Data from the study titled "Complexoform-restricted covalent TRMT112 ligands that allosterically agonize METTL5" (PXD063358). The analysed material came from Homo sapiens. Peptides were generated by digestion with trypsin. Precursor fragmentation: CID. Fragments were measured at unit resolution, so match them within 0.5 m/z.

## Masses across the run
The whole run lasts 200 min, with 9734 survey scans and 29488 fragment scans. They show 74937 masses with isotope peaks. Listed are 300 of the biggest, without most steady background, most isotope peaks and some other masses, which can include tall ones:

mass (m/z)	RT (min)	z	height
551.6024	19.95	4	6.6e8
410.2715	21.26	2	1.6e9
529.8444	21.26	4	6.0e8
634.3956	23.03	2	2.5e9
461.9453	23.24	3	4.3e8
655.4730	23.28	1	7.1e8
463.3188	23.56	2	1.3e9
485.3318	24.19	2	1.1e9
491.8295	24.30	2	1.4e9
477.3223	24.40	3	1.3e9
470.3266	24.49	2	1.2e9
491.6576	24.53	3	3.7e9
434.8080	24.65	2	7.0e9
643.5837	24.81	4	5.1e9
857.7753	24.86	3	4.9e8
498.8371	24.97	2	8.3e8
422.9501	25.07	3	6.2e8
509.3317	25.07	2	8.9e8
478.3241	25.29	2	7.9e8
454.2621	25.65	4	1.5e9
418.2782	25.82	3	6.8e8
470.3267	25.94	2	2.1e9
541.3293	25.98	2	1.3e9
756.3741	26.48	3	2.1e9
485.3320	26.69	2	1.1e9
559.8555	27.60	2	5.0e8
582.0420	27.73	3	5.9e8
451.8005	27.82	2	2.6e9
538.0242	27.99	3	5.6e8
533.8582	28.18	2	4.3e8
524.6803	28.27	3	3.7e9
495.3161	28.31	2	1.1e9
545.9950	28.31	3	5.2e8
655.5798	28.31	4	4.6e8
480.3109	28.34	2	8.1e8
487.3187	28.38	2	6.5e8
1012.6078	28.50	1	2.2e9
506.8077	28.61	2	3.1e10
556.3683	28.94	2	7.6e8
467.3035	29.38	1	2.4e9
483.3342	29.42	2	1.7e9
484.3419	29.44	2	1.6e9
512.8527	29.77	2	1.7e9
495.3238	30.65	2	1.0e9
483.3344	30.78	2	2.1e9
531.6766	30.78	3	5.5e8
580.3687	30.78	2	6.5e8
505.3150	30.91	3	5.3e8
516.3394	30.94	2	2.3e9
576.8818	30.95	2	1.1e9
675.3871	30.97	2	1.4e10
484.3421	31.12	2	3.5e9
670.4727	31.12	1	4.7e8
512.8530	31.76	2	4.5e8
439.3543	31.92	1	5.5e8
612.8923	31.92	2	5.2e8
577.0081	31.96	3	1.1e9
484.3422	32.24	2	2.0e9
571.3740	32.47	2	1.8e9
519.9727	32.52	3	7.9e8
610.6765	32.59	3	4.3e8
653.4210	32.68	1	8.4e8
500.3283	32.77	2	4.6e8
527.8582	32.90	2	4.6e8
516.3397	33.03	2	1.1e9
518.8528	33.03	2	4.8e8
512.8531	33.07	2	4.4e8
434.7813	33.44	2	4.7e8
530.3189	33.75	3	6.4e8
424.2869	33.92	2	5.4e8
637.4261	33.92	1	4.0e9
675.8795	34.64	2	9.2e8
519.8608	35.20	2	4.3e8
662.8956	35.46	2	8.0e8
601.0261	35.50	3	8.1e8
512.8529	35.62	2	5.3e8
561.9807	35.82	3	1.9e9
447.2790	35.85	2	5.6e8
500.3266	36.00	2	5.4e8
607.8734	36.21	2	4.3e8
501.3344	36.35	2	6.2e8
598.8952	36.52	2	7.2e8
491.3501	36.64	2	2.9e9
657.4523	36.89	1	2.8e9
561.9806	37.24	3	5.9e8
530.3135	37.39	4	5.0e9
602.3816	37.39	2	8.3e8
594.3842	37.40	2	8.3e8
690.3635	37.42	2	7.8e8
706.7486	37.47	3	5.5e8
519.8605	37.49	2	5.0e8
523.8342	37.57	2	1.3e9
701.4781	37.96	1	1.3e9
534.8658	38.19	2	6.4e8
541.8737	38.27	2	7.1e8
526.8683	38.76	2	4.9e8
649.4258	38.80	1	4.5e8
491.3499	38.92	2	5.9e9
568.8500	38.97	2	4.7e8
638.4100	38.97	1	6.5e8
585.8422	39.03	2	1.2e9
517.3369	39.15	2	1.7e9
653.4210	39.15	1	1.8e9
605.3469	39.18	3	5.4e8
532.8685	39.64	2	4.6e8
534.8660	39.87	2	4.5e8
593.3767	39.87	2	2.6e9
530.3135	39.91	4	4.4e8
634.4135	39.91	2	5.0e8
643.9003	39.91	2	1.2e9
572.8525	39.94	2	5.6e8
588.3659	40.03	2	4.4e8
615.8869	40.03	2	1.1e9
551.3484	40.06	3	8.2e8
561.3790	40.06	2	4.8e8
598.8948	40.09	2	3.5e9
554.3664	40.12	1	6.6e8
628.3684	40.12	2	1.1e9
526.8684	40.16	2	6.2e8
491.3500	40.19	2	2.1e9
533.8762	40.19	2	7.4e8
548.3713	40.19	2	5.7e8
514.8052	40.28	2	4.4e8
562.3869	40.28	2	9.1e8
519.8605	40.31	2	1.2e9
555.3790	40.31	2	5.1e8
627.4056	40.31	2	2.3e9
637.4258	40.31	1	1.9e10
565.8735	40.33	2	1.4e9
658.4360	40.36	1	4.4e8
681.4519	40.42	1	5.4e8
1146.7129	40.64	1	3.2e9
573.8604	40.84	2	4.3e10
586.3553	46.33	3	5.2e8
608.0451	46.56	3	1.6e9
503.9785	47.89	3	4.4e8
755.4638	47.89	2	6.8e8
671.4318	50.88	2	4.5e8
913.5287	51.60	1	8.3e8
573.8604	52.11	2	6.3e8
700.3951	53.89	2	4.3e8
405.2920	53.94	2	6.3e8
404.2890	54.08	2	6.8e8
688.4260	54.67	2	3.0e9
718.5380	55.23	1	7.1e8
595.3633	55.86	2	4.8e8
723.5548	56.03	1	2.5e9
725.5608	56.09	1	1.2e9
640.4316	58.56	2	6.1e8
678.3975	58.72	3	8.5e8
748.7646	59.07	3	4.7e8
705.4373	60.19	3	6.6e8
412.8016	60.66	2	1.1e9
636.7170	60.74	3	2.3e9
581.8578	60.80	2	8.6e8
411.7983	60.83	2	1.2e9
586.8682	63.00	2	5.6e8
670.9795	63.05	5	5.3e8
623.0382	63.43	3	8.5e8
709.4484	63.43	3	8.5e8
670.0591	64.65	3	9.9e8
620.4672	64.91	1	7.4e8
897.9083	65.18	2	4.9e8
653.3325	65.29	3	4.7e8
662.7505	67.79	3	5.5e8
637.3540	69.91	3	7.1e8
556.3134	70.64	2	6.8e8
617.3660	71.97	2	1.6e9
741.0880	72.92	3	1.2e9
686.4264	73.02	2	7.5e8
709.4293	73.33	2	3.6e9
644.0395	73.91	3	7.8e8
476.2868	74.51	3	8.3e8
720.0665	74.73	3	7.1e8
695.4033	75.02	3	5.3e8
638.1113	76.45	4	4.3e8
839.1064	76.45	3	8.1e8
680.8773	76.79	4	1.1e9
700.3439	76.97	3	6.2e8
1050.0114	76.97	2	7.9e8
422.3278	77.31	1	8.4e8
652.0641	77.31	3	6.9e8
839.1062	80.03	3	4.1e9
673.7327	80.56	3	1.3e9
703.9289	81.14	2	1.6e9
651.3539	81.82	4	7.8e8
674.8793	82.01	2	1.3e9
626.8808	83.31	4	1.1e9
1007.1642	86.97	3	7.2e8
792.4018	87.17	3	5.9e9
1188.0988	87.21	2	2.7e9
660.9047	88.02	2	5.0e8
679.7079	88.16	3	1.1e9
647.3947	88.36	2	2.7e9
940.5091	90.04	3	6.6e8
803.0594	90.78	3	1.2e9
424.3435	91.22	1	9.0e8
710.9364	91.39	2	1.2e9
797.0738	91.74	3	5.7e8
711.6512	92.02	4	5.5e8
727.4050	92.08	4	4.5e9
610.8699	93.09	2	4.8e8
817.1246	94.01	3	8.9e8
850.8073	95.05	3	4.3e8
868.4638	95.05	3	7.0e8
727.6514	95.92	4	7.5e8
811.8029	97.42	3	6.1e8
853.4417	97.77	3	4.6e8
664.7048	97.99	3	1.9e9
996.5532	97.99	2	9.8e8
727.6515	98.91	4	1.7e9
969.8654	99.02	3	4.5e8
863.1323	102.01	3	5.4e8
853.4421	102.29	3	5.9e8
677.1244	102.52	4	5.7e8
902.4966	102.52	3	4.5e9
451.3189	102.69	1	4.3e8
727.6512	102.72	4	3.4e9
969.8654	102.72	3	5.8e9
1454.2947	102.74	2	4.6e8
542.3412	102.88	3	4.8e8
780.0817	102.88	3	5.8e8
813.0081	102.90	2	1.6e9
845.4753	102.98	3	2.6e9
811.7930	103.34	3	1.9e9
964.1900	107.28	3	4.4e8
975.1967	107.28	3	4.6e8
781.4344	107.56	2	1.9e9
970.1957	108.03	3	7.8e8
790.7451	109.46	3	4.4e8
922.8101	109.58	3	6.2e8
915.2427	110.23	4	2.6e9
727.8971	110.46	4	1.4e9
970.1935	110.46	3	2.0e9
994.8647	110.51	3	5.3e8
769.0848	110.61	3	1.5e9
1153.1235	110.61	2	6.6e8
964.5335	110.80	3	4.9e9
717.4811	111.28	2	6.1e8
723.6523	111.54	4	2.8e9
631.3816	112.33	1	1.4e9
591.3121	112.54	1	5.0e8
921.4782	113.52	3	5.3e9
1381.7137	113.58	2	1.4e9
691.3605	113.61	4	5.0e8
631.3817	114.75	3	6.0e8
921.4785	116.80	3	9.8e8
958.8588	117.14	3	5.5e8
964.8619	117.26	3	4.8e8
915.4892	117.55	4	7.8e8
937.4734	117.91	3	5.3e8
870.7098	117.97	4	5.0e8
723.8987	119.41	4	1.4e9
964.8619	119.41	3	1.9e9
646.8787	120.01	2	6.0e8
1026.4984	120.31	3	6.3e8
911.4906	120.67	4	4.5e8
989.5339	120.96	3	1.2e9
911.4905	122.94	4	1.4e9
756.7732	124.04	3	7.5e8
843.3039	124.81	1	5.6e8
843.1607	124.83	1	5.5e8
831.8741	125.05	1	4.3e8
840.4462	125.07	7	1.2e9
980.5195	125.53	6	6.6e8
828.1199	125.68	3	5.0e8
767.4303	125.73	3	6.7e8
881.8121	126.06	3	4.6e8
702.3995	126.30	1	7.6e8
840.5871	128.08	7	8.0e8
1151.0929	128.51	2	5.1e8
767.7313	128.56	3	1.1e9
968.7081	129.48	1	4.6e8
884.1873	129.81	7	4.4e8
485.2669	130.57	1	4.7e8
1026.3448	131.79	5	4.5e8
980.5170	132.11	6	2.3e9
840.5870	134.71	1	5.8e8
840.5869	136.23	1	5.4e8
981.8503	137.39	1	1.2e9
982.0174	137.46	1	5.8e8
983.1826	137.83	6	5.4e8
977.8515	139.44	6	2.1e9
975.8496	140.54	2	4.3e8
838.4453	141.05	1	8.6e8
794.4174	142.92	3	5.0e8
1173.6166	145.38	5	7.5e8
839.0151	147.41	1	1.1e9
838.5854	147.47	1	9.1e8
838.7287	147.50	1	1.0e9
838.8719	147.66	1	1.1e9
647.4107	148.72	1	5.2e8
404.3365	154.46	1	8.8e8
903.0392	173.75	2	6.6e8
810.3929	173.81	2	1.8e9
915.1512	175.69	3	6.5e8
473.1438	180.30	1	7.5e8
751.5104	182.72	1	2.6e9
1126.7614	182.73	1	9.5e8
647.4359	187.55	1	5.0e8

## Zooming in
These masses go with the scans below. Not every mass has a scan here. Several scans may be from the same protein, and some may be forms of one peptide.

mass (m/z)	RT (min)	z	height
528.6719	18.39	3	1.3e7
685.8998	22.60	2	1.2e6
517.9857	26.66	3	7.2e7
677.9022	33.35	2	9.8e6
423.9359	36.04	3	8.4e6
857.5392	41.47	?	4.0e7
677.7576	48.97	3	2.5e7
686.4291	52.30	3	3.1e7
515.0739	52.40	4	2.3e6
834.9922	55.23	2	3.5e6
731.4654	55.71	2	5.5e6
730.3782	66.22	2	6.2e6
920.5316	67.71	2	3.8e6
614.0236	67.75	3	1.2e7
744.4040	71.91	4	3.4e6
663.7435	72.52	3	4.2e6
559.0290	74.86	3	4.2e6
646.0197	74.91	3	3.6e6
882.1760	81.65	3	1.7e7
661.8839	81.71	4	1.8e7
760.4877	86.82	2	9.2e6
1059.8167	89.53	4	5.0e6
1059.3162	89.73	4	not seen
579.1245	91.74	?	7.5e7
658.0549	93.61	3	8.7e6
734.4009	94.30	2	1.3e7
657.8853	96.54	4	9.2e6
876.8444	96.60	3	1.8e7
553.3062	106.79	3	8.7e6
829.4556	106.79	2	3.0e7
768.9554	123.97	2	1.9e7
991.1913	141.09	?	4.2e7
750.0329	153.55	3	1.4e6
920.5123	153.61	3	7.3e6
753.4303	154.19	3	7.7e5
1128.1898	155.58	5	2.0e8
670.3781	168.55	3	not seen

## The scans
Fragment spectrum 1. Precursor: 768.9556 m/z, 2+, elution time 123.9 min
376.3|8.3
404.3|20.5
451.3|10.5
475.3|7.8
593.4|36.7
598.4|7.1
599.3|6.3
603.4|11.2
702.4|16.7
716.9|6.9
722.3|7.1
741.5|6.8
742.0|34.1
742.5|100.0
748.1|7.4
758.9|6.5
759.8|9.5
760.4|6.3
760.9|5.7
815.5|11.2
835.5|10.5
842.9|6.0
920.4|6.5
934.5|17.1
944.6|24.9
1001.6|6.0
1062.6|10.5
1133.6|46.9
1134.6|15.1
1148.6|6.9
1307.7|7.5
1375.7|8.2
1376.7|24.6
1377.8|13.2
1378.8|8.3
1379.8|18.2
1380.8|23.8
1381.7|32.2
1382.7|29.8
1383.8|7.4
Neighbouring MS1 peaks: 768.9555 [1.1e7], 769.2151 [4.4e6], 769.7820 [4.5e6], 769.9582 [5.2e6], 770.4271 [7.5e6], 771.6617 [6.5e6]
Best match: [+304.2071]-VAQVLEGFITR
Assignment confidence: firm, 99%
Protein: DNA-directed RNA polymerase, mitochondrial (POLRMT, O00411)
Ions assigned:
ion	m/z
y5+	593.4
y6+	722.3
y7+	835.5
y8+	934.5
y9+	1062.6
y10+	1133.6
b1+	404.3
b2+	475.3
b3+	603.4
b4+	702.4
b5+	815.5
b6+	944.6
b7+	1001.6
b8+	1148.6
a1+	376.3
precursor-H2O++	759.8
y10+ isotope	1134.6

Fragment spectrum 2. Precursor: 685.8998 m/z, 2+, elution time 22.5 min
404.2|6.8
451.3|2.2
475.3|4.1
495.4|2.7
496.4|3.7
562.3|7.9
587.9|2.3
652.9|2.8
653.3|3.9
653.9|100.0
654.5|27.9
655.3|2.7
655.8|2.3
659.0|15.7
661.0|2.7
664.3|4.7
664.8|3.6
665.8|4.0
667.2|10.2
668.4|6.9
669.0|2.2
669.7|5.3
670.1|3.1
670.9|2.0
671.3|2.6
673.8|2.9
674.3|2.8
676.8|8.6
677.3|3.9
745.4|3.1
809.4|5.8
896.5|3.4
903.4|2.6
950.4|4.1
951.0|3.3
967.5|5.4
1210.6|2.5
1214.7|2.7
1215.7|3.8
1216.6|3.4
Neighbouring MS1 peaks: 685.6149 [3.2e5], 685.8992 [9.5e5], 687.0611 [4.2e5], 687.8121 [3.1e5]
Best match: [+304.2071]-VASPM[+15.9949]NK[+304.2071]
Assignment confidence: firm, 99%
Protein: TBC1 domain family member 4 (TBC1D4, O60343)
Ions assigned:
ion	m/z
y1+	451.3
y4+	809.4
y5+	896.5
y6+	967.5
b1+	404.2
b2+	475.3
b3+	562.3
y6-NH3+	950.4
b6-NH3+	903.4
precursor-H2O++	676.8

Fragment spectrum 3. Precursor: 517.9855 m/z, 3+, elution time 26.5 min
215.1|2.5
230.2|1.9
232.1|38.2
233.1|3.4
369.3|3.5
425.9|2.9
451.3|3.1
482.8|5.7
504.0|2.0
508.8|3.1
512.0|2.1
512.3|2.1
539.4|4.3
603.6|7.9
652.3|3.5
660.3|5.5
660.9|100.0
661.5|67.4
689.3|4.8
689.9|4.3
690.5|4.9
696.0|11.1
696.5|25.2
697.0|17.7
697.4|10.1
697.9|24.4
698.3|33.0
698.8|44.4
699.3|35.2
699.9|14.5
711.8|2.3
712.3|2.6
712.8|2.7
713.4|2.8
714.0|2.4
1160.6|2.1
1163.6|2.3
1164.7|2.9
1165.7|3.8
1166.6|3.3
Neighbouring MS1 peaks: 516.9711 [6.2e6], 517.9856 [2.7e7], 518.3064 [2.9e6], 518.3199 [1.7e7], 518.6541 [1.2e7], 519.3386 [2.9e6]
Best match: [+304.2071]-K[+304.2071]LNLQDGR
Assignment confidence: good, 95%
Protein: TBC1 domain family member 4 (TBC1D4, O60343)
Ions assigned:
ion	m/z
y2+	232.1
b1++	369.3
b2++	425.9
b3++	482.8
b4++	539.4
b5++	603.6
b6++	660.9
b7++	689.3
y2-NH3+	215.1

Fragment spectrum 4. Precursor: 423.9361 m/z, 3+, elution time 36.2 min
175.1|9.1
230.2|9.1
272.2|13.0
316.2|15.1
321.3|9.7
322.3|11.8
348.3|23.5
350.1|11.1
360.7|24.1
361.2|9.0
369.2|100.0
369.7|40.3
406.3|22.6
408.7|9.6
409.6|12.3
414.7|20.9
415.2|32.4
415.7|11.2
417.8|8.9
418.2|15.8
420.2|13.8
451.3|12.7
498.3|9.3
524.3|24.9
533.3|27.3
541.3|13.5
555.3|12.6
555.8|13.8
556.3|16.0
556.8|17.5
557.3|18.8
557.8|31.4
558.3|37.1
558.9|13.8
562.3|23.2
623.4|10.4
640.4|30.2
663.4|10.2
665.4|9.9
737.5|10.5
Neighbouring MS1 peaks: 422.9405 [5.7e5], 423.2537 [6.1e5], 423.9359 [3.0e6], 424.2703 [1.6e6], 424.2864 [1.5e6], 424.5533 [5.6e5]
Best match: [+304.2071]-DIPVLRPR
Assignment confidence: firm, 99%
Protein: rRNA methyltransferase 1, mitochondrial (MRM1, Q6IN84)
Ions assigned:
ion	m/z
y1+	175.1
y2+	272.2
y4+	541.3
y5+	640.4
y6+	737.5
y6++	369.2
b1+	420.2
b2+	533.3
y4-NH3+	524.3
y5-NH3+	623.4
precursor-H2O+++	418.2

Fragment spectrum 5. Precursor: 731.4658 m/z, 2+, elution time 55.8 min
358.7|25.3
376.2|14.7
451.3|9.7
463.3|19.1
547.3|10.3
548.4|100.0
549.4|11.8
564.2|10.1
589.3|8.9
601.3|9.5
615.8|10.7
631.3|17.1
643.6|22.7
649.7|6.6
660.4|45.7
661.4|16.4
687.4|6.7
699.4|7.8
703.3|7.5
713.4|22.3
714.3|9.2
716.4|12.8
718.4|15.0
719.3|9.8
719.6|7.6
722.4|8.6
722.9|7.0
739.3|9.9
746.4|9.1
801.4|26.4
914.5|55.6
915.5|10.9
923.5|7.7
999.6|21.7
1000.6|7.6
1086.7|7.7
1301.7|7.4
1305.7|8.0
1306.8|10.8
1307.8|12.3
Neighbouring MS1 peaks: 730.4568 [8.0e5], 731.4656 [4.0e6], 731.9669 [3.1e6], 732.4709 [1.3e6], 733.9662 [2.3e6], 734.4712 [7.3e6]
Best match: [+304.2071]-ASPAVALPK[+304.2071]
Assignment confidence: firm, 99%
Protein: Shugoshin 1 (SGO1, Q5FBB7)
Ions assigned:
ion	m/z
y1+	451.3
y2+	548.4
y3+	661.4
y7+	999.6
y8+	1086.7
b1+	376.2
b2+	463.3
b4+	631.3
b6+	801.4
b7+	914.5
precursor-H2O++	722.4
y2+ isotope	549.4
b7+ isotope	915.5
y7+ isotope	1000.6

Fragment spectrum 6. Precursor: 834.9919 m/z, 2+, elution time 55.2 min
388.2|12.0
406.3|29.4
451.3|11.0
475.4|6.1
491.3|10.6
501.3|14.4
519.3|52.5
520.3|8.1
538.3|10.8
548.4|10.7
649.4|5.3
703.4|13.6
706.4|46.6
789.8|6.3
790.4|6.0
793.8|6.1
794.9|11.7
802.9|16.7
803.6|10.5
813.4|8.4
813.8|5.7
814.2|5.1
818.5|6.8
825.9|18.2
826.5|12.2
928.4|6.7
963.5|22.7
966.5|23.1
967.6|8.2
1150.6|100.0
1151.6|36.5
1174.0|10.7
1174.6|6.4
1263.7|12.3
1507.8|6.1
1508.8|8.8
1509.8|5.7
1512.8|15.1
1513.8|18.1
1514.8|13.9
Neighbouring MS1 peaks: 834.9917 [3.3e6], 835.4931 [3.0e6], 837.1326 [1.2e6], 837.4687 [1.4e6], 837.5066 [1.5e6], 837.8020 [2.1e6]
Best match: [+304.2071]-TIPSPYPASK[+304.2071]
Assignment confidence: firm, 99%
Protein: DDB1- and CUL4-associated factor 4 (DCAF4, Q8WV16)
Ions assigned:
ion	m/z
y1+	451.3
y2+	538.3
y4+	706.4
y6+	966.5
y8+	1150.6
y9+	1263.7
b1+	406.3
b2+	519.3
b4+	703.4
b6+	963.5
b2-H2O+	501.3
a2+	491.3
precursor-H2O++	825.9
y6+ isotope	967.6
y8+ isotope	1151.6

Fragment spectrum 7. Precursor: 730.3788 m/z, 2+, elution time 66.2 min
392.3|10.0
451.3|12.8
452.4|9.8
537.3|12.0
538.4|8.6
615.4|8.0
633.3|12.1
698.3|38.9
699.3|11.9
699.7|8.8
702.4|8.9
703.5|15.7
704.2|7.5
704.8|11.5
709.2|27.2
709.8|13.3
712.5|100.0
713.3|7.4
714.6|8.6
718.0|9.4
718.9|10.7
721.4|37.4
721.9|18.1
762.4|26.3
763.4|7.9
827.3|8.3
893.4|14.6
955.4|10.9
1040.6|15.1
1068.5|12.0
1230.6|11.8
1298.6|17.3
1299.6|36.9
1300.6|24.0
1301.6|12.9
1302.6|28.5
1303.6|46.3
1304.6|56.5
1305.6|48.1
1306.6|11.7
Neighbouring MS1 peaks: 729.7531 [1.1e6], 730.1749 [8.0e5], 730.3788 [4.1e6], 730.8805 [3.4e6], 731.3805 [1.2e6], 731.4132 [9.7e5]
Best match: [+304.2071]-SLQEMFSGTR
Assignment confidence: firm, 99%
Protein: DNA-directed RNA polymerase, mitochondrial (POLRMT, O00411)
Ions assigned:
ion	m/z
y6+	698.3
y7+	827.3
y8+	955.4
y9+	1068.5
b1+	392.3
b3+	633.3
b4+	762.4
b5+	893.4
b6+	1040.6
b3-H2O+	615.4
precursor-H2O++	721.4
y6+ isotope	699.3
b4+ isotope	763.4

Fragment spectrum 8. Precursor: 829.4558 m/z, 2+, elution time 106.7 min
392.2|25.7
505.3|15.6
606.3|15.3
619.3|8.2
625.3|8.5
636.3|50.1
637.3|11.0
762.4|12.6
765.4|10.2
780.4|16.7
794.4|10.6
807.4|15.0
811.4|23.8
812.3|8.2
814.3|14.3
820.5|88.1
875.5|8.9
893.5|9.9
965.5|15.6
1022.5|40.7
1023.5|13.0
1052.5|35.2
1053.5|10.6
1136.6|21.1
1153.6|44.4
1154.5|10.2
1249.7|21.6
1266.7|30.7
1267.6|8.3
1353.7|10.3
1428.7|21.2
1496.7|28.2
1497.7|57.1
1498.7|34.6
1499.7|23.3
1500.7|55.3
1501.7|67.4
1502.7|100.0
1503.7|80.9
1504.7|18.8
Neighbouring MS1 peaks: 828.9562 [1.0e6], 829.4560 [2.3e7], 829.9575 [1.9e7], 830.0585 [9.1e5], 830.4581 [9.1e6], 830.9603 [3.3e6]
Best match: [+304.2071]-SLTSSLENIFSR
Assignment confidence: firm, 99%
Protein: TBC1 domain family member 4 (TBC1D4, O60343)
Ions assigned:
ion	m/z
y5+	636.3
y6+	765.4
y8+	965.5
y9+	1052.5
y10+	1153.6
y11+	1266.7
b1+	392.2
b2+	505.3
b3+	606.3
b5+	780.4
b6+	893.5
b7+	1022.5
b8+	1136.6
b9+	1249.7
y5-NH3+	619.3
b5-H2O+	762.4
b6-H2O+	875.5
precursor-H2O++	820.5
y5+ isotope	637.3
b7+ isotope	1023.5
y9+ isotope	1053.5
y10+ isotope	1154.5
y11+ isotope	1267.6

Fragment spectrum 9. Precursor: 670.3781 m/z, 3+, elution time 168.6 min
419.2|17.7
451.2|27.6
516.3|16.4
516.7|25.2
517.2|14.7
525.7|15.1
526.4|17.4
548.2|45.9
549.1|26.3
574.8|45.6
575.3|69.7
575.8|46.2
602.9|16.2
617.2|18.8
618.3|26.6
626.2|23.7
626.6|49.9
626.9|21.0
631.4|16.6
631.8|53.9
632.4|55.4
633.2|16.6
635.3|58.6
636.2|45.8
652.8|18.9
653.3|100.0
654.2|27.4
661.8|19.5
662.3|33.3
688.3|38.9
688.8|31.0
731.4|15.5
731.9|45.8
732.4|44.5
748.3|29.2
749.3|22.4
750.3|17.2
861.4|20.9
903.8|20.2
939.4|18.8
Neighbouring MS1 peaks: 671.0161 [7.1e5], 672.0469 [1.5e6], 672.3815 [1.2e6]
Best match: [+304.2071]-LQALFTAVLLSEEDR
Assignment confidence: firm, 99%
Protein: DNA-directed RNA polymerase, mitochondrial (POLRMT, O00411)
Ions assigned:
ion	m/z
y3+	419.2
y4+	548.2
y5+	635.3
y6+	748.3
y7+	861.4
y13++	732.4
b8++	575.3
b10++	688.3
b11++	731.9
y5-NH3+	618.3
y9++ or b7-H2O++	516.3
b3+ or y5-H2O+	617.2
b9++ or y11-H2O++	631.4

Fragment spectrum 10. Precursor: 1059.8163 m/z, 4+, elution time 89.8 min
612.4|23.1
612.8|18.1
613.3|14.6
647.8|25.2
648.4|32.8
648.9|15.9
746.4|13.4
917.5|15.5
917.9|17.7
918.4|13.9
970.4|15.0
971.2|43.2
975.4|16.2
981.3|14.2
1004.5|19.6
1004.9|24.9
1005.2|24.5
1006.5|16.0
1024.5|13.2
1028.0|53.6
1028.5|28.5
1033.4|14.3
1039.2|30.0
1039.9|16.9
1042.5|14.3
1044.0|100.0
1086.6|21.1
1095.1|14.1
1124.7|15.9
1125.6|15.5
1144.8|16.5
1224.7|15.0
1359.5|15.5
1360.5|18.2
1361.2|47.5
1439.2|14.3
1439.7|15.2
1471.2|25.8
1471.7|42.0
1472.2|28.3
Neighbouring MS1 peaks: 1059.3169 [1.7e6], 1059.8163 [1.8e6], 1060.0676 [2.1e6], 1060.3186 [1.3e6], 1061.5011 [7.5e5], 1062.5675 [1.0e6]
Best match: [+304.2071]-LLSQSGPVHAPVFTM[+15.9949]SVDVDGTTYEASGPSK[+304.2071]K[+304.2071] picked at isotope +2
Assignment confidence: good, 90%
Protein: Spermatid perinuclear RNA-binding protein (STRBP, Q96SI9)
Ions assigned:
ion	m/z
y5+	1124.7
y22++	1471.2
y23+++	1004.9
b4+	746.4
b8+	1086.6
b9++	612.4
b10++	648.4
y3+ or b7-NH3+	970.4
b17-H2O++ or b17-NH3++	1028.0

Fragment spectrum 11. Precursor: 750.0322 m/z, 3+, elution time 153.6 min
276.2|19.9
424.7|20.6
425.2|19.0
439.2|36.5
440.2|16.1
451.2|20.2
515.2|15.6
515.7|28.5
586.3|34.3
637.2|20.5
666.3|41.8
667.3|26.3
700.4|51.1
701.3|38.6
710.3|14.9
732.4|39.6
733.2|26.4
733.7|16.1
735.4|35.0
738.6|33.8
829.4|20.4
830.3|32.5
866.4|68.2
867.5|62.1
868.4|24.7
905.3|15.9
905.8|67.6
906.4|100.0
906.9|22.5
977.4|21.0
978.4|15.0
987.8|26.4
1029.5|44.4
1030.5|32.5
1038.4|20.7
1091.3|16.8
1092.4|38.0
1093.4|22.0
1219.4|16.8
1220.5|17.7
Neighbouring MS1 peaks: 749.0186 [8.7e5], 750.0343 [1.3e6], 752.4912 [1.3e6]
Best match: [+304.2071]-DFVSLYQDFENFYTR
Assignment confidence: firm, 99%
Protein: Serine palmitoyltransferase 2 (SPTLC2, O15270)
Ions assigned:
ion	m/z
y2+	276.2
y3+	439.2
y4+	586.3
y5+	700.4
y6+	829.4
y8+	1091.3
y9+	1219.4
b3+	666.3
b5+	866.4
b6+	1029.5
b6++	515.2
b8++	637.2
b9++	710.3
b12++	905.3
b4-H2O+	735.4
b6+ isotope	1030.5

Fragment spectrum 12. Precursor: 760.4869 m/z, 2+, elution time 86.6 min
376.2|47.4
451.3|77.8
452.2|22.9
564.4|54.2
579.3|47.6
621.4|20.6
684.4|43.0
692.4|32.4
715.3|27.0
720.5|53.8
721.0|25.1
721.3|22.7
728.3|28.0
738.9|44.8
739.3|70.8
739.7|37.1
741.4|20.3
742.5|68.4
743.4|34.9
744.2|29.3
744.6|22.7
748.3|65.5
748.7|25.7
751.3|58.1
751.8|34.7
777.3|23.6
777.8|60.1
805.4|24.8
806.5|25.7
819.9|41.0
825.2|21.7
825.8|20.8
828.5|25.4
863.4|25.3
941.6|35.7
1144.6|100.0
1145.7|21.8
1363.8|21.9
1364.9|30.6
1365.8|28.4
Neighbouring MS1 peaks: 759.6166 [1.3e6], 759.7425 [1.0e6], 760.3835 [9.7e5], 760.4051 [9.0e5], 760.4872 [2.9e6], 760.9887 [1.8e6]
Best match: [+304.2071]-APELLLGAK[+304.2071]
Assignment confidence: firm, 99%
Protein: Cyclin-dependent kinase 11A (CDK11A, Q9UQ88) (or a close relative)
Ions assigned:
ion	m/z
y1+	451.3
y3+	579.3
y4+	692.4
y5+	805.4
y8+	1144.6
b1+	376.2
b4+	715.3
b5+	828.5
b6+	941.6
precursor-H2O++	751.3
y1+ isotope	452.2
y8+ isotope	1145.7

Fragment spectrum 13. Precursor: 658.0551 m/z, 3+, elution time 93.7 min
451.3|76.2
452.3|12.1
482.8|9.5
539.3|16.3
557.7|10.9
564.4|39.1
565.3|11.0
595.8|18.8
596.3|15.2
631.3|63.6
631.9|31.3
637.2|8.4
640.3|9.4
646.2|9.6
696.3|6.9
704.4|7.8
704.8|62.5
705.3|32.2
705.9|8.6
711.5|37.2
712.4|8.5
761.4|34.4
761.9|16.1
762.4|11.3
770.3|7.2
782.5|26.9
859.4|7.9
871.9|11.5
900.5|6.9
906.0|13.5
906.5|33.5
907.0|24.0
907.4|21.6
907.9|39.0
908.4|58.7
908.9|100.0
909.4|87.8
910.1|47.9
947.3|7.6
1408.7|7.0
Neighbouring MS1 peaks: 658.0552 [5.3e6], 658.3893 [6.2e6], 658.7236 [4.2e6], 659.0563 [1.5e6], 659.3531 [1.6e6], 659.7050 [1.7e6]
Best match: [+304.2071]-MNREEILAFIK[+304.2071]
Assignment confidence: firm, 99%
Protein: Geranylgeranyl transferase type-2 subunit beta (RABGGTB, P53611)
Ions assigned:
ion	m/z
y1+	451.3
y2+	564.4
y3+	711.5
y4+	782.5
b5++	482.8
b6++	539.3
b7++	595.8
b8++	631.3
b9+	1408.7
b9++	704.8
b10++	761.4
b5-NH3+	947.3
y1+ isotope	452.3
y2+ isotope	565.3
y3+ isotope	712.4

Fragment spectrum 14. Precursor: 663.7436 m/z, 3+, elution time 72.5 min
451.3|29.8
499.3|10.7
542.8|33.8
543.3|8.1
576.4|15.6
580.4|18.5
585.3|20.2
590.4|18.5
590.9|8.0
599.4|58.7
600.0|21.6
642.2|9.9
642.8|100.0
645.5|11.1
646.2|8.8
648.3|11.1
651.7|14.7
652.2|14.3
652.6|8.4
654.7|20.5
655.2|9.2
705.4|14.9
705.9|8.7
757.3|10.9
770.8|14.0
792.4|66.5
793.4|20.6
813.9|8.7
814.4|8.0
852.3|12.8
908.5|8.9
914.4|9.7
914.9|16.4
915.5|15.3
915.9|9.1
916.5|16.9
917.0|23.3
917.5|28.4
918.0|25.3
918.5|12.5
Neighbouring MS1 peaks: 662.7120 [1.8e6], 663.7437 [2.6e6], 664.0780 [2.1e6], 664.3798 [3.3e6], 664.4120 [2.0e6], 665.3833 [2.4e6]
Best match: [+304.2071]-K[+304.2071]IFSIPDEK[+304.2071]
Assignment confidence: firm, 99%
Protein: Ubiquitin carboxyl-terminal hydrolase 15 (USP15, Q9Y4E8)
Ions assigned:
ion	m/z
y1+	451.3
y2+	580.4
y4+	792.4
b3++	499.3
b4++	542.8
b5++	599.4
b6++	648.3
b7++	705.4
y4+ isotope	793.4

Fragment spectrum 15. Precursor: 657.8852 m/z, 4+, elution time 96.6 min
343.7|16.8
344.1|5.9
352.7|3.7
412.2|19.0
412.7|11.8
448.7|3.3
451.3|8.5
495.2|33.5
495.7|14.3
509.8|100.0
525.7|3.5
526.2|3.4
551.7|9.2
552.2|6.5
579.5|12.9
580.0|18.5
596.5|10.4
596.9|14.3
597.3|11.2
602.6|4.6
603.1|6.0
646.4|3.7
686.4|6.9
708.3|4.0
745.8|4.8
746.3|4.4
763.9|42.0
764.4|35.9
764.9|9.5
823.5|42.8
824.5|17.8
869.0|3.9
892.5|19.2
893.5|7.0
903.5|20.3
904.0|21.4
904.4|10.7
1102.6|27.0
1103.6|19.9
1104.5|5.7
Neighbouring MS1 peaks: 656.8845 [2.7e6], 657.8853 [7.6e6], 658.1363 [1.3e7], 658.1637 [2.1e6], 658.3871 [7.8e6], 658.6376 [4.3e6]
Best match: [+304.2071]-VLEMDPLPSSK[+304.2071]PFQK[+304.2071]
Assignment confidence: firm, 99%
Protein: Spermatid perinuclear RNA-binding protein (STRBP, Q96SI9)
Ions assigned:
ion	m/z
y1+	451.3
y2+	579.5
y4+	823.5
y4++	412.2
y8++	763.9
y8+++	509.8
y10++	869.0
y10+++	580.0
b3+	646.4
b5+	892.5
b6++	495.2
b7+	1102.6
b7++	551.7
b11++	904.0
y4+ isotope	824.5
b5+ isotope	893.5
b7+ isotope	1103.6

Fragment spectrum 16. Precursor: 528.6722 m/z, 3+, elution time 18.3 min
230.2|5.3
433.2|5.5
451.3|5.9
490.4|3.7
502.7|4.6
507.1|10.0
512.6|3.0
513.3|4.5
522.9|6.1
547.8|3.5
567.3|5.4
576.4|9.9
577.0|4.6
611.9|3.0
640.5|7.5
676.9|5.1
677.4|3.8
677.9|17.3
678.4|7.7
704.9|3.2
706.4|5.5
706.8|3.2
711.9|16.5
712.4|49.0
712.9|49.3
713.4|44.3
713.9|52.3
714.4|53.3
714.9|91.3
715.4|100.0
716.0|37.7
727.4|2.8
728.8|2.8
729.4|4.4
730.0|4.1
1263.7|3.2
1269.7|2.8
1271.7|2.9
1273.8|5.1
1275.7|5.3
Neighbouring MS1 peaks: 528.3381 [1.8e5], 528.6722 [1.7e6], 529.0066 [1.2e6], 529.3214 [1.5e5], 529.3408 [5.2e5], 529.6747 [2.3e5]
Best match: [+304.2071]-GAGPNK[+304.2071]K[+304.2071]
Assignment confidence: good, 90%
Protein: Spermatid perinuclear RNA-binding protein (STRBP, Q96SI9)
Ions assigned:
ion	m/z
y1+	451.3
y4++	547.8
y5++	576.4
y6++	611.9
b3+	490.4
precursor-H2O+++	522.9

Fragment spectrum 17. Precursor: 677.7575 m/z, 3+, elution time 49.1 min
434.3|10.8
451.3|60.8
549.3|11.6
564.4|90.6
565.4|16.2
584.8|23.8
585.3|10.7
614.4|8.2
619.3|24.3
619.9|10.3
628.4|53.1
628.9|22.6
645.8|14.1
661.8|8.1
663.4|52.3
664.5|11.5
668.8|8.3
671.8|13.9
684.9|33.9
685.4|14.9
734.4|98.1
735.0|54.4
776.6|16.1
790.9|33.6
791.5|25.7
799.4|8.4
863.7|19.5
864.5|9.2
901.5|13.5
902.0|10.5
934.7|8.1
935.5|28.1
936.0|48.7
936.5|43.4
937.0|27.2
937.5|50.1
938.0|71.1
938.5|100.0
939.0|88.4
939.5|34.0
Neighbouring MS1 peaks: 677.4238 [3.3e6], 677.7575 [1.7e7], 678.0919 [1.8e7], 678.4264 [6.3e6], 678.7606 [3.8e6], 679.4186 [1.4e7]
Best match: [+304.2071]-EK[+304.2071]GSSASLVLK[+304.2071]
Assignment confidence: firm, 99%
Protein: Solute carrier family 25 member 3 (SLC25A3, Q00325)
Ions assigned:
ion	m/z
y1+	451.3
y2+	564.4
y3+	663.4
y4+	776.6
y5+	863.7
y6+	934.7
y10++	799.4
b5++	549.3
b6++	584.8
b7++	628.4
b8++	684.9
b9++	734.4
b10++	790.9
b7-H2O++	619.3
precursor-H2O+++	671.8
y2+ isotope	565.4
y3+ isotope	664.5
y5+ isotope	864.5

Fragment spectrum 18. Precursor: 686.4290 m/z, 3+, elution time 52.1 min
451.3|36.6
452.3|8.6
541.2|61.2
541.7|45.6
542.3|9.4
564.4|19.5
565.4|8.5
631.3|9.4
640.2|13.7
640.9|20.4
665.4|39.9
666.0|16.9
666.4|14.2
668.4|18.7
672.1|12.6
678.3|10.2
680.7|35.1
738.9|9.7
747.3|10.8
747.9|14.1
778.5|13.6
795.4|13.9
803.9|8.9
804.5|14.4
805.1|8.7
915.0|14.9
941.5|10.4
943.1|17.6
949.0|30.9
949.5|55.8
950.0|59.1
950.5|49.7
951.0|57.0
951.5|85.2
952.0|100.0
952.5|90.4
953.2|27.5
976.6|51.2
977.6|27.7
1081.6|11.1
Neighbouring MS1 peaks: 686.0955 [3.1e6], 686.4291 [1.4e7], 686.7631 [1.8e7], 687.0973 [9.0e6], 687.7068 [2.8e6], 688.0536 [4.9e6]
Best match: [+304.2071]-NTK[+304.2071]EPTLTLK[+304.2071]
Assignment confidence: firm, 99%
Protein: Spermatid perinuclear RNA-binding protein (STRBP, Q96SI9)
Ions assigned:
ion	m/z
y1+	451.3
y2+	564.4
y3+	665.4
y4+	778.5
y6+	976.6
b3+	952.5
b4+	1081.6
b6++	640.2
b8++	747.9
b9++	804.5
b6-H2O++	631.3
precursor-H2O+++	680.7
y1+ isotope	452.3
y2+ isotope	565.4
y6+ isotope	977.6

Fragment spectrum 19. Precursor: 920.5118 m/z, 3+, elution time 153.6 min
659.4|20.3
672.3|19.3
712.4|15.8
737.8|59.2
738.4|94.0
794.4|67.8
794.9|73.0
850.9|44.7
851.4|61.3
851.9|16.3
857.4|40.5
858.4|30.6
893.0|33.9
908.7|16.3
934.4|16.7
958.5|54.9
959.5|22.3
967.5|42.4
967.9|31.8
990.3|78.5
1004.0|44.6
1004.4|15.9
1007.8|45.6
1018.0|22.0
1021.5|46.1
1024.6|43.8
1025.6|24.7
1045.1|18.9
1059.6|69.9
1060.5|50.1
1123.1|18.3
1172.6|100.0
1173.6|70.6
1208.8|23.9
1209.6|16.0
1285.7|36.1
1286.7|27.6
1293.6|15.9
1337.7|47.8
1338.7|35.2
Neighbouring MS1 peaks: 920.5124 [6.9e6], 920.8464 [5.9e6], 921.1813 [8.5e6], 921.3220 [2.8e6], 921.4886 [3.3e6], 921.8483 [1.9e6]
Best match: [+304.2071]-LLQYSDALEHLLTTGQGVVLER
Assignment confidence: firm, 99%
Protein: NADH dehydrogenase [ubiquinone] 1 alpha subcomplex subunit 10, mitochondrial (NDUFA10, O95299)
Ions assigned:
ion	m/z
y6+	672.3
y8+	857.4
y9+	958.5
y10+	1059.6
y11+	1172.6
y12+	1285.7
y13++	712.4
b3+	659.4
b6+	1024.6
b9+	1337.7
b11++	794.9
b12++	851.4
b18++	1123.1
b21++	1293.6
y9+ isotope	959.5
b6+ isotope	1025.6
y10+ isotope	1060.5
y11+ isotope	1173.6
y12+ isotope	1286.7
b9+ isotope	1338.7

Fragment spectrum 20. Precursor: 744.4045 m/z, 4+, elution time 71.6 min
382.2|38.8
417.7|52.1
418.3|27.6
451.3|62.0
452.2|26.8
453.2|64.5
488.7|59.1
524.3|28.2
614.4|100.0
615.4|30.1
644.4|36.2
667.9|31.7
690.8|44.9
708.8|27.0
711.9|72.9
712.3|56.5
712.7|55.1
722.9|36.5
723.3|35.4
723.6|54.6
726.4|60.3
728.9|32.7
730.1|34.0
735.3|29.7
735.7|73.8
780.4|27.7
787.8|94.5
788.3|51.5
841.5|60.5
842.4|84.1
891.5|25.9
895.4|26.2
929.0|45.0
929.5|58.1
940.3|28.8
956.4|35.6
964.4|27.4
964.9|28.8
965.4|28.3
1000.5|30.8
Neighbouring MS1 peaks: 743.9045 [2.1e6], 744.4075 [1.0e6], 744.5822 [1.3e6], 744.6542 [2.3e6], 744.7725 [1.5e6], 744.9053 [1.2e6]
Best match: [+304.2071]-SSAAAAAAAAAGQIHHVTQN[+0.9840]GGLYK[+304.2071]
Assignment confidence: good, 85%
Alternative assignments: anything else [speculative, 15%]
Protein: Serine palmitoyltransferase 2 (SPTLC2, O15270)
Ions assigned:
ion	m/z
y2+	614.4
y5+	841.5
y6+	956.4
y14++	929.5
y15++	964.9
y16++	1000.5
b10++	524.3
b14++	708.8
b17++	895.4
b20+++	712.3
b24+++	842.4
y13-H2O++	891.5
y1+ or a2+	451.3
y2+ isotope	615.4

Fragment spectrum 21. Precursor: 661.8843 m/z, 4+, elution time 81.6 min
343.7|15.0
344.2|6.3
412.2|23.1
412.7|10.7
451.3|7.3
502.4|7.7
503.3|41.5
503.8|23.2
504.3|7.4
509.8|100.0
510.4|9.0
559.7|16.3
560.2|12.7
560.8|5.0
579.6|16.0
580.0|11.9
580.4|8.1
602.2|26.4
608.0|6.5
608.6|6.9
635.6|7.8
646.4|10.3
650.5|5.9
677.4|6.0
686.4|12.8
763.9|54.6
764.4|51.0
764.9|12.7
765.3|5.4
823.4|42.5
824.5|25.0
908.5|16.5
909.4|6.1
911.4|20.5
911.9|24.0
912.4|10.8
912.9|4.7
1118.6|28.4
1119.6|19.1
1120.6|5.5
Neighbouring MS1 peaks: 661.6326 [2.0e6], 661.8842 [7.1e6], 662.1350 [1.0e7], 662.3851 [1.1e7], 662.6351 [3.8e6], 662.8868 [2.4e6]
Against scan 15, this peptide measures about 16.00 Da heavier. Shared peaks include scan 15's b3+, y1+, y4+, y4++, y8++, y8+++ and y10+++. Shifted by that mass, divided by the ion's charge: scan 15's b5+ to 908.5, b6++ to 503.3, b7+ to 1118.6, b7++ to 559.7, b11++ to 911.9.
Best match: [+304.2071]-VLEM[+15.9949]DPLPSSK[+304.2071]PFQK[+304.2071]
Assignment confidence: good, 90%
Protein: Spermatid perinuclear RNA-binding protein (STRBP, Q96SI9)
Ions assigned:
ion	m/z
y1+	451.3
y4+	823.4
y4++	412.2
y8++	763.9
y8+++	509.8
y10+++	580.0
b3+	646.4
b5+	908.5
b6++	503.3
b7+	1118.6
b7++	559.7
b8++	608.6
b11++	911.9
b10-H2O++	686.4
y4+ isotope	824.5
b5+ isotope	909.4
b7+ isotope	1119.6

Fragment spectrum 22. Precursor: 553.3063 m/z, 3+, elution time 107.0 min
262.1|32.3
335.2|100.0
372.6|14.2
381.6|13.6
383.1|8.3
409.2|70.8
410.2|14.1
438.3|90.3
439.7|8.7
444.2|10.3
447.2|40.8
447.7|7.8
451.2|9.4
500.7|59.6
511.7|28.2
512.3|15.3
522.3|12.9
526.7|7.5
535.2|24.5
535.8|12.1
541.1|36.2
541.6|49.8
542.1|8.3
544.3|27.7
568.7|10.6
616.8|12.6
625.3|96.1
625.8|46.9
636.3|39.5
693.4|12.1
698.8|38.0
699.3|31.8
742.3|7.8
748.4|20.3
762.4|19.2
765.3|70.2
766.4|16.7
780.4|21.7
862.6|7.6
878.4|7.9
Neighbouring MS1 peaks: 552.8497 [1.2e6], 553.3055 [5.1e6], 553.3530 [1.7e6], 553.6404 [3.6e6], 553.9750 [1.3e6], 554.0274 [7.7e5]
The same neutral mass as scan 8, at another charge and at about the same time. Recurring here: that scan's b5+, y5+ and y6+.
Best match: [+304.2071]-SLTSSLENIFSR
Assignment confidence: firm, 99%
Protein: TBC1 domain family member 4 (TBC1D4, O60343)
Ions assigned:
ion	m/z
y2+	262.1
y3+	409.2
y4+	522.3
y5+	636.3
y6+	765.3
y6++	383.1
y7+	878.4
y7++	439.7
y9++	526.7
b4+	693.4
b5+	780.4
b6++	447.2
b7++	511.7
b9++	625.3
b10++	698.8
b11++	742.3
y6-NH3+	748.4
b5-H2O+	762.4
b6-H2O++	438.3
y3+ isotope	410.2
y6+ isotope	766.4

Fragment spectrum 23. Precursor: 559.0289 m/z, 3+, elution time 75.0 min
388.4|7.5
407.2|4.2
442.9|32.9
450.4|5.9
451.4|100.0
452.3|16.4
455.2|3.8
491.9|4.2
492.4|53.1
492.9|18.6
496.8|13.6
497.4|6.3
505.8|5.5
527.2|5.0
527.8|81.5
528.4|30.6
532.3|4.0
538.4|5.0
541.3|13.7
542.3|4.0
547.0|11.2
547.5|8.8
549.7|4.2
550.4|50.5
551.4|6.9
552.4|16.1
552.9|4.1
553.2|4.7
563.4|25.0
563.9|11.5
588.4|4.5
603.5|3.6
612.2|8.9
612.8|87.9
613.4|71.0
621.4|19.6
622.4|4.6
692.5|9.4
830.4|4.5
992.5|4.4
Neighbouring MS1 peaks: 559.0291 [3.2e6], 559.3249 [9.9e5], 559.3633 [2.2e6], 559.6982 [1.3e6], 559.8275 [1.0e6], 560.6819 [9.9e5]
Best match: [+304.2071]-M[+15.9949]VAAK[+304.2071]VK[+304.2071]
Assignment confidence: tentative, 50%
Alternative assignments: [+304.2071]-LMSGK[+304.2071]VK[+304.2071] [tentative, 45%]
More than one peptide fits the precursor and some of the fragments.
Protein: Cyclic AMP-dependent transcription factor ATF-4 (ATF4, P18848), if the peptide is right
Ions assigned for the first candidate:
ion	m/z
y1+	451.4
y2+	550.4
y3++	491.9
y4++	527.8
y2-H2O+	532.3
b5++ or y5++	563.4
b6++ or y6++	612.8

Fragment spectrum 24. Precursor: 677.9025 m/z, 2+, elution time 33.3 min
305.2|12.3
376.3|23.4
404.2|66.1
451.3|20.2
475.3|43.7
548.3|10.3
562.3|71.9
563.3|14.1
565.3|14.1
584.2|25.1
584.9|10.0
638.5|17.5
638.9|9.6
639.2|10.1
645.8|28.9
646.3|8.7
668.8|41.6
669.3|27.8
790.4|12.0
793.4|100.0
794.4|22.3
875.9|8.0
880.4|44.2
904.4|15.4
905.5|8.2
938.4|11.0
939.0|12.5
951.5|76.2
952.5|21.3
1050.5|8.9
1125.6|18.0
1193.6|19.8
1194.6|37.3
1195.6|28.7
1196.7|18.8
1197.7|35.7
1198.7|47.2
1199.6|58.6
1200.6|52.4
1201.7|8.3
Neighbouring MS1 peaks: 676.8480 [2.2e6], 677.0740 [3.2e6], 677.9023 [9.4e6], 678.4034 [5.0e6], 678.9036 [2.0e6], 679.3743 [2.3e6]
Against scan 2, this peptide measures about 15.99 Da lighter. Recurring here: that scan's b1+, b2+, b3+ and y1+. Moved by the same mass: scan 2's y4+ to 793.4, y5+ to 880.4, y6+ to 951.5.
Best match: [+304.2071]-VASPMNK[+304.2071]
Assignment confidence: firm, 99%
Protein: TBC1 domain family member 4 (TBC1D4, O60343)
Ions assigned:
ion	m/z
y1+	451.3
y2+	565.3
y4+	793.4
y5+	880.4
y6+	951.5
b1+	404.2
b2+	475.3
b3+	562.3
b5+	790.4
b6+	904.4
y2-NH3+	548.3
a1+	376.3
precursor-H2O++	668.8
b3+ isotope	563.3
y4+ isotope	794.4
b6+ isotope	905.5
y6+ isotope	952.5

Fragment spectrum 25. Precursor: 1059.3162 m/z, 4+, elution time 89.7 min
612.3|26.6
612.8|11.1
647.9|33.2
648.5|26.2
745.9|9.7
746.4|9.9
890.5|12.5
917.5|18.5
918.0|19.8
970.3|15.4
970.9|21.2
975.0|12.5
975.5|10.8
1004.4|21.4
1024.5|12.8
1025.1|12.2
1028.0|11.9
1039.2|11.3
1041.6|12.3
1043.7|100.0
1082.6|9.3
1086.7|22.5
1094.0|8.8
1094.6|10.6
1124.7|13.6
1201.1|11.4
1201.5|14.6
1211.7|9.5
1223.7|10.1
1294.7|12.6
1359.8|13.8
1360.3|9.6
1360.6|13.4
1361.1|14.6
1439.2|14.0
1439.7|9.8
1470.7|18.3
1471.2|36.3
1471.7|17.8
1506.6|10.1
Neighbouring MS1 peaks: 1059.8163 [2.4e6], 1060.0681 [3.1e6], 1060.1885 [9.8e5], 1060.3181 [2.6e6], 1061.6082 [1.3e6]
Best match: [+304.2071]-LLSQSGPVHAPVFTM[+15.9949]SVDVDGTTYEASGPSK[+304.2071]K[+304.2071]
Assignment confidence: good, 90%
Protein: Spermatid perinuclear RNA-binding protein (STRBP, Q96SI9)
Ions assigned:
ion	m/z
y5+	1124.7
y6+	1211.7
y12++	917.5
y14++	1024.5
y22++	1471.2
y23++	1506.6
b6+	890.5
b8+	1086.7
b9+	1223.7
b9++	612.3
b10+	1294.7
b10++	647.9
b12++	745.9
b18++	1094.6
b20++	1201.5
y13++ or y22-H2O+++	975.0

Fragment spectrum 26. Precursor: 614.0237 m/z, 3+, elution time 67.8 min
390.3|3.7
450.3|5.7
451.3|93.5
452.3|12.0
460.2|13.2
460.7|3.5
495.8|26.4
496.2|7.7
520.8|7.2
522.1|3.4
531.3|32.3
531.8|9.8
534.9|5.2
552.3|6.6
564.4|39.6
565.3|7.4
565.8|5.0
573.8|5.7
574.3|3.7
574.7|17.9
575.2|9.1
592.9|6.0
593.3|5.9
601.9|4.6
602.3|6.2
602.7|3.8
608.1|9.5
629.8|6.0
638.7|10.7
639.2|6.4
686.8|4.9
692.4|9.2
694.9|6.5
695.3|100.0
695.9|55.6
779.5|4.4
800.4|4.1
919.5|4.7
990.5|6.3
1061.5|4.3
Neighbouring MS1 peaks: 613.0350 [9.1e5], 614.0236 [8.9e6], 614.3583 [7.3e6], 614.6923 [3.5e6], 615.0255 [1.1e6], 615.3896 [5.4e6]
Best match: [+304.2071]-C[+57.0215]LNNLAASQLK[+304.2071]
Assignment confidence: firm, 99%
Protein: Peptidyl-prolyl cis-trans isomerase FKBP8 (FKBP8, Q14318)
Ions assigned:
ion	m/z
y1+	451.3
y2+	564.4
y3+	692.4
y4+	779.5
y4++	390.3
b5+	919.5
b5++	460.2
b6+	990.5
b6++	495.8
b7+	1061.5
b7++	531.3
b9++	638.7
b10++	695.3
b9-H2O++	629.8
y8++ or b8++	574.7
precursor-H2O+++	608.1
y1+ isotope	452.3
y2+ isotope	565.3

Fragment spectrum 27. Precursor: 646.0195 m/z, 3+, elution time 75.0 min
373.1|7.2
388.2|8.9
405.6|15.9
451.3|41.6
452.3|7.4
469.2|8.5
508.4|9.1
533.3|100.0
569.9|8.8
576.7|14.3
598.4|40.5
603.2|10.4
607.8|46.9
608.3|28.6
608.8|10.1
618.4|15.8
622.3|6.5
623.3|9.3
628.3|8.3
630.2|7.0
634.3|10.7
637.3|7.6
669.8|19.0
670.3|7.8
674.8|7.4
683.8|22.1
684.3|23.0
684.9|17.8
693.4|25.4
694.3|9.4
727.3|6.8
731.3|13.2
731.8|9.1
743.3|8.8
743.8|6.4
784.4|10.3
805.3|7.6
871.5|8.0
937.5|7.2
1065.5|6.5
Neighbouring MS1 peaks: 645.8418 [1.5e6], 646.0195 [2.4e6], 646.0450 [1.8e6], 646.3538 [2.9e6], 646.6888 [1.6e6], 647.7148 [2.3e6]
Best match: [+304.2071]-LQM[+15.9949]PFQSGEFK[+304.2071]
Assignment confidence: firm, 99%
Protein: DNA-directed RNA polymerase, mitochondrial (POLRMT, O00411)
Ions assigned:
ion	m/z
y1+	451.3
y2+	598.4
y3+	727.3
y4+	784.4
y5+	871.5
y8++	622.3
b3+	693.4
b5+	937.5
b5++	469.2
b6+	1065.5
b6++	533.3
b7++	576.7
b9++	669.8
b10++	743.3
y1+ isotope	452.3
b3+ isotope	694.3

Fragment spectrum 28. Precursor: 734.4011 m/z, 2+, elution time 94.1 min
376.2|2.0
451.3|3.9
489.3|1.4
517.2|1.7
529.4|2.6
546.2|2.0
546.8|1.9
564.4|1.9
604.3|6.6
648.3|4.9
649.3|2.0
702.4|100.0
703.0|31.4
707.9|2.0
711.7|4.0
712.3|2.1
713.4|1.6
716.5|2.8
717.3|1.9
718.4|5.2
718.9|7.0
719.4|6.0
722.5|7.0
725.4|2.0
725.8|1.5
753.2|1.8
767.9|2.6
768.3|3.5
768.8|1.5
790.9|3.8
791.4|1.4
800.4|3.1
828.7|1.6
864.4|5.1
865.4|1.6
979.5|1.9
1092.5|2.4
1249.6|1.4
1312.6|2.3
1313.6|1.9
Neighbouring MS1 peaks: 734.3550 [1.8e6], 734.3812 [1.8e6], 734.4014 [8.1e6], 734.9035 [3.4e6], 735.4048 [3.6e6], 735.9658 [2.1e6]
Best match: [+304.2071]-AIDLMNALM[+15.9949]R
Assignment confidence: fair, 75%
Alternative assignments: [+304.2071]-AIDLM[+15.9949]NALMR [speculative, 15%]
Localization is not certain.
Protein: Spermatid perinuclear RNA-binding protein (STRBP, Q96SI9)
Ions assigned for the first candidate:
ion	m/z
y7+	864.4
y9+	1092.5
b1+	376.2
b3+	604.3
y7+ isotope	865.4

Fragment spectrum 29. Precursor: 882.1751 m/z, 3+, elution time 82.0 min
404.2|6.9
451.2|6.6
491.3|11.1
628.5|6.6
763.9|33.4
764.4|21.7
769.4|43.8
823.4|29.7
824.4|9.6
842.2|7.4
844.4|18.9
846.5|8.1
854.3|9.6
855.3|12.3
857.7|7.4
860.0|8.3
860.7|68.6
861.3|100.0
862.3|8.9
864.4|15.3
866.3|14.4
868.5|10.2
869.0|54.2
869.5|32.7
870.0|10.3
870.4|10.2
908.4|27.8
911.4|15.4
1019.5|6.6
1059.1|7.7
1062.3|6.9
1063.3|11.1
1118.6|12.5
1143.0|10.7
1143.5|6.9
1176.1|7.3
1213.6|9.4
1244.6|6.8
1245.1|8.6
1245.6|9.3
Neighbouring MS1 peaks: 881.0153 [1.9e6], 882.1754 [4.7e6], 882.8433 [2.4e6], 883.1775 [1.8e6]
Same neutral mass as scan 21, at another charge and at about the same time. Shared peaks include that scan's b5+, b7+, y1+, y4+ and y8++.
Best match: [+304.2071]-VLEM[+15.9949]DPLPSSK[+304.2071]PFQK[+304.2071]
Assignment confidence: good, 90%
Protein: Spermatid perinuclear RNA-binding protein (STRBP, Q96SI9)
Ions assigned:
ion	m/z
y1+	451.2
y4+	823.4
y8++	763.9
y10++	869.0
b1+	404.2
b5+	908.4
b7+	1118.6
b11++	911.4
y10-H2O++	860.0
y4+ isotope	824.4

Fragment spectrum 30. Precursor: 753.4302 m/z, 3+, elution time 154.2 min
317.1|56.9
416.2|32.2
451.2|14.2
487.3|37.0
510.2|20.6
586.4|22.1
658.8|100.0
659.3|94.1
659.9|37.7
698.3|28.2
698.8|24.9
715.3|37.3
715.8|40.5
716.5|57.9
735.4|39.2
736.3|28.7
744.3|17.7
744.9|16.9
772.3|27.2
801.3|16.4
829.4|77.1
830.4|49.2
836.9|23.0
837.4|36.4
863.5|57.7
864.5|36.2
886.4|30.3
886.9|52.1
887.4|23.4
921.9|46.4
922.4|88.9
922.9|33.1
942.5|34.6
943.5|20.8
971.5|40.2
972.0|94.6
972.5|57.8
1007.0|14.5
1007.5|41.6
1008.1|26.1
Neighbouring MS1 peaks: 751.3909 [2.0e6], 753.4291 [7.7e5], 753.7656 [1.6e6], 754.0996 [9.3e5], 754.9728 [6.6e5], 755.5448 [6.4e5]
Best match: [+304.2071]-VALQFPDQLLGDAVAVAAR
Assignment confidence: firm, 99%
Protein: 2-(3-amino-3-carboxypropyl)histidine synthase subunit 2 (DPH2, Q9BQC3)
Ions assigned:
ion	m/z
y3+	317.1
y4+	416.2
y5+	487.3
y6+	586.4
y9+	829.4
y10+	942.5
y14++	698.3
b4+	716.5
b5+	863.5
b9++	658.8
b10++	715.8
b11++	744.3
b12++	801.3
b13++	837.4
b14++	886.9
b15++	922.4
b16++	972.0
b17++	1007.5
y8+ or y15++	772.3
y9+ isotope	830.4
b5+ isotope	864.5

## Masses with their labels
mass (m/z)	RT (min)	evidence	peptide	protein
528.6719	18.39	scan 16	[+304.2071]-GAGPNK[+304.2071]K[+304.2071]	STRBP
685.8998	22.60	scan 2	[+304.2071]-VASPM[+15.9949]NK[+304.2071]	TBC1D4
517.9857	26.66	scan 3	[+304.2071]-K[+304.2071]LNLQDGR	TBC1D4
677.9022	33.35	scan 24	[+304.2071]-VASPMNK[+304.2071]	TBC1D4
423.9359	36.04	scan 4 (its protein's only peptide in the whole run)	[+304.2071]-DIPVLRPR	MRM1 (rests on one peptide)
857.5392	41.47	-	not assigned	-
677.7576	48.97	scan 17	[+304.2071]-EK[+304.2071]GSSASLVLK[+304.2071]	SLC25A3
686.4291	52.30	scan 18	[+304.2071]-NTK[+304.2071]EPTLTLK[+304.2071]	STRBP
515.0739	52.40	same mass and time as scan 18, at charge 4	[+304.2071]-NTK[+304.2071]EPTLTLK[+304.2071]	STRBP
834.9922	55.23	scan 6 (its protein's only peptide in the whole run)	[+304.2071]-TIPSPYPASK[+304.2071]	DCAF4 (rests on one peptide)
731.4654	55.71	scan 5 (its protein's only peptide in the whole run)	[+304.2071]-ASPAVALPK[+304.2071]	SGO1 (rests on one peptide)
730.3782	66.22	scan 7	[+304.2071]-SLQEMFSGTR	POLRMT
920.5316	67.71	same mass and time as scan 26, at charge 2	[+304.2071]-C[+57.0215]LNNLAASQLK[+304.2071]	FKBP8
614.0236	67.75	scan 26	[+304.2071]-C[+57.0215]LNNLAASQLK[+304.2071]	FKBP8
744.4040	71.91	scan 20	[+304.2071]-SSAAAAAAAAAGQIHHVTQN[+0.9840]GGLYK[+304.2071]	SPTLC2
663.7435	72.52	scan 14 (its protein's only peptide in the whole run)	[+304.2071]-K[+304.2071]IFSIPDEK[+304.2071]	USP15 (rests on one peptide)
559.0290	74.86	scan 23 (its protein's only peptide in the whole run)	[+304.2071]-M[+15.9949]VAAK[+304.2071]VK[+304.2071] (uncertain)	ATF4, if the peptide is right (rests on one peptide)
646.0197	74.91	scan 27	[+304.2071]-LQM[+15.9949]PFQSGEFK[+304.2071]	POLRMT
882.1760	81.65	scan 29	[+304.2071]-VLEM[+15.9949]DPLPSSK[+304.2071]PFQK[+304.2071]	STRBP
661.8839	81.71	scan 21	[+304.2071]-VLEM[+15.9949]DPLPSSK[+304.2071]PFQK[+304.2071]	STRBP
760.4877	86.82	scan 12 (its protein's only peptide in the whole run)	[+304.2071]-APELLLGAK[+304.2071]	CDK11A (or a close relative) (rests on one peptide)
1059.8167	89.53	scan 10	[+304.2071]-LLSQSGPVHAPVFTM[+15.9949]SVDVDGTTYEASGPSK[+304.2071]K[+304.2071] picked at isotope +2	STRBP
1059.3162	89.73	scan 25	[+304.2071]-LLSQSGPVHAPVFTM[+15.9949]SVDVDGTTYEASGPSK[+304.2071]K[+304.2071]	STRBP
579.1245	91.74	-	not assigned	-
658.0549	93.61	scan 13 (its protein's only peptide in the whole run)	[+304.2071]-MNREEILAFIK[+304.2071]	RABGGTB (rests on one peptide)
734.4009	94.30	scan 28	[+304.2071]-AIDLMNALM[+15.9949]R (site uncertain)	STRBP
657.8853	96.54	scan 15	[+304.2071]-VLEMDPLPSSK[+304.2071]PFQK[+304.2071]	STRBP
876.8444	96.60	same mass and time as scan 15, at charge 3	[+304.2071]-VLEMDPLPSSK[+304.2071]PFQK[+304.2071]	STRBP
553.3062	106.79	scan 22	[+304.2071]-SLTSSLENIFSR	TBC1D4
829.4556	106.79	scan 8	[+304.2071]-SLTSSLENIFSR	TBC1D4
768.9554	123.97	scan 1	[+304.2071]-VAQVLEGFITR	POLRMT
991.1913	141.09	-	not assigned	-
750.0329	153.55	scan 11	[+304.2071]-DFVSLYQDFENFYTR	SPTLC2
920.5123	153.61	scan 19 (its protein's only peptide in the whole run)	[+304.2071]-LLQYSDALEHLLTTGQGVVLER	NDUFA10 (rests on one peptide)
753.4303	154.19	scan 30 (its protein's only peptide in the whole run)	[+304.2071]-VALQFPDQLLGDAVAVAAR	DPH2 (rests on one peptide)
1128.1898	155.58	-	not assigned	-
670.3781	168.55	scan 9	[+304.2071]-LQALFTAVLLSEEDR	POLRMT

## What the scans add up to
- Scans 1, 7, 9 and 27: 4 peptides of DNA-directed RNA polymerase, mitochondrial (POLRMT, O00411). These scans cover residues 144-154, 330-344, 977-987 and 1039-1048 of its 1230 residues.
- Scans 2, 3, 8, 22 and 24: 3 peptides of TBC1 domain family member 4 (TBC1D4, O60343). These scans cover residues 566-577, 653-660 and 780-786 of its 1298 residues.
- Scans 10, 15, 16, 18, 21, 25, 28 and 29: 5 peptides of Spermatid perinuclear RNA-binding protein (STRBP, Q96SI9). These scans cover residues 152-161, 325-339, 385-394, 406-437 and 554-560 of its 672 residues.
- Scans 11 and 20: 2 peptides of Serine palmitoyltransferase 2 (SPTLC2, O15270). These scans cover residues 32-56 and 110-124 of its 562 residues.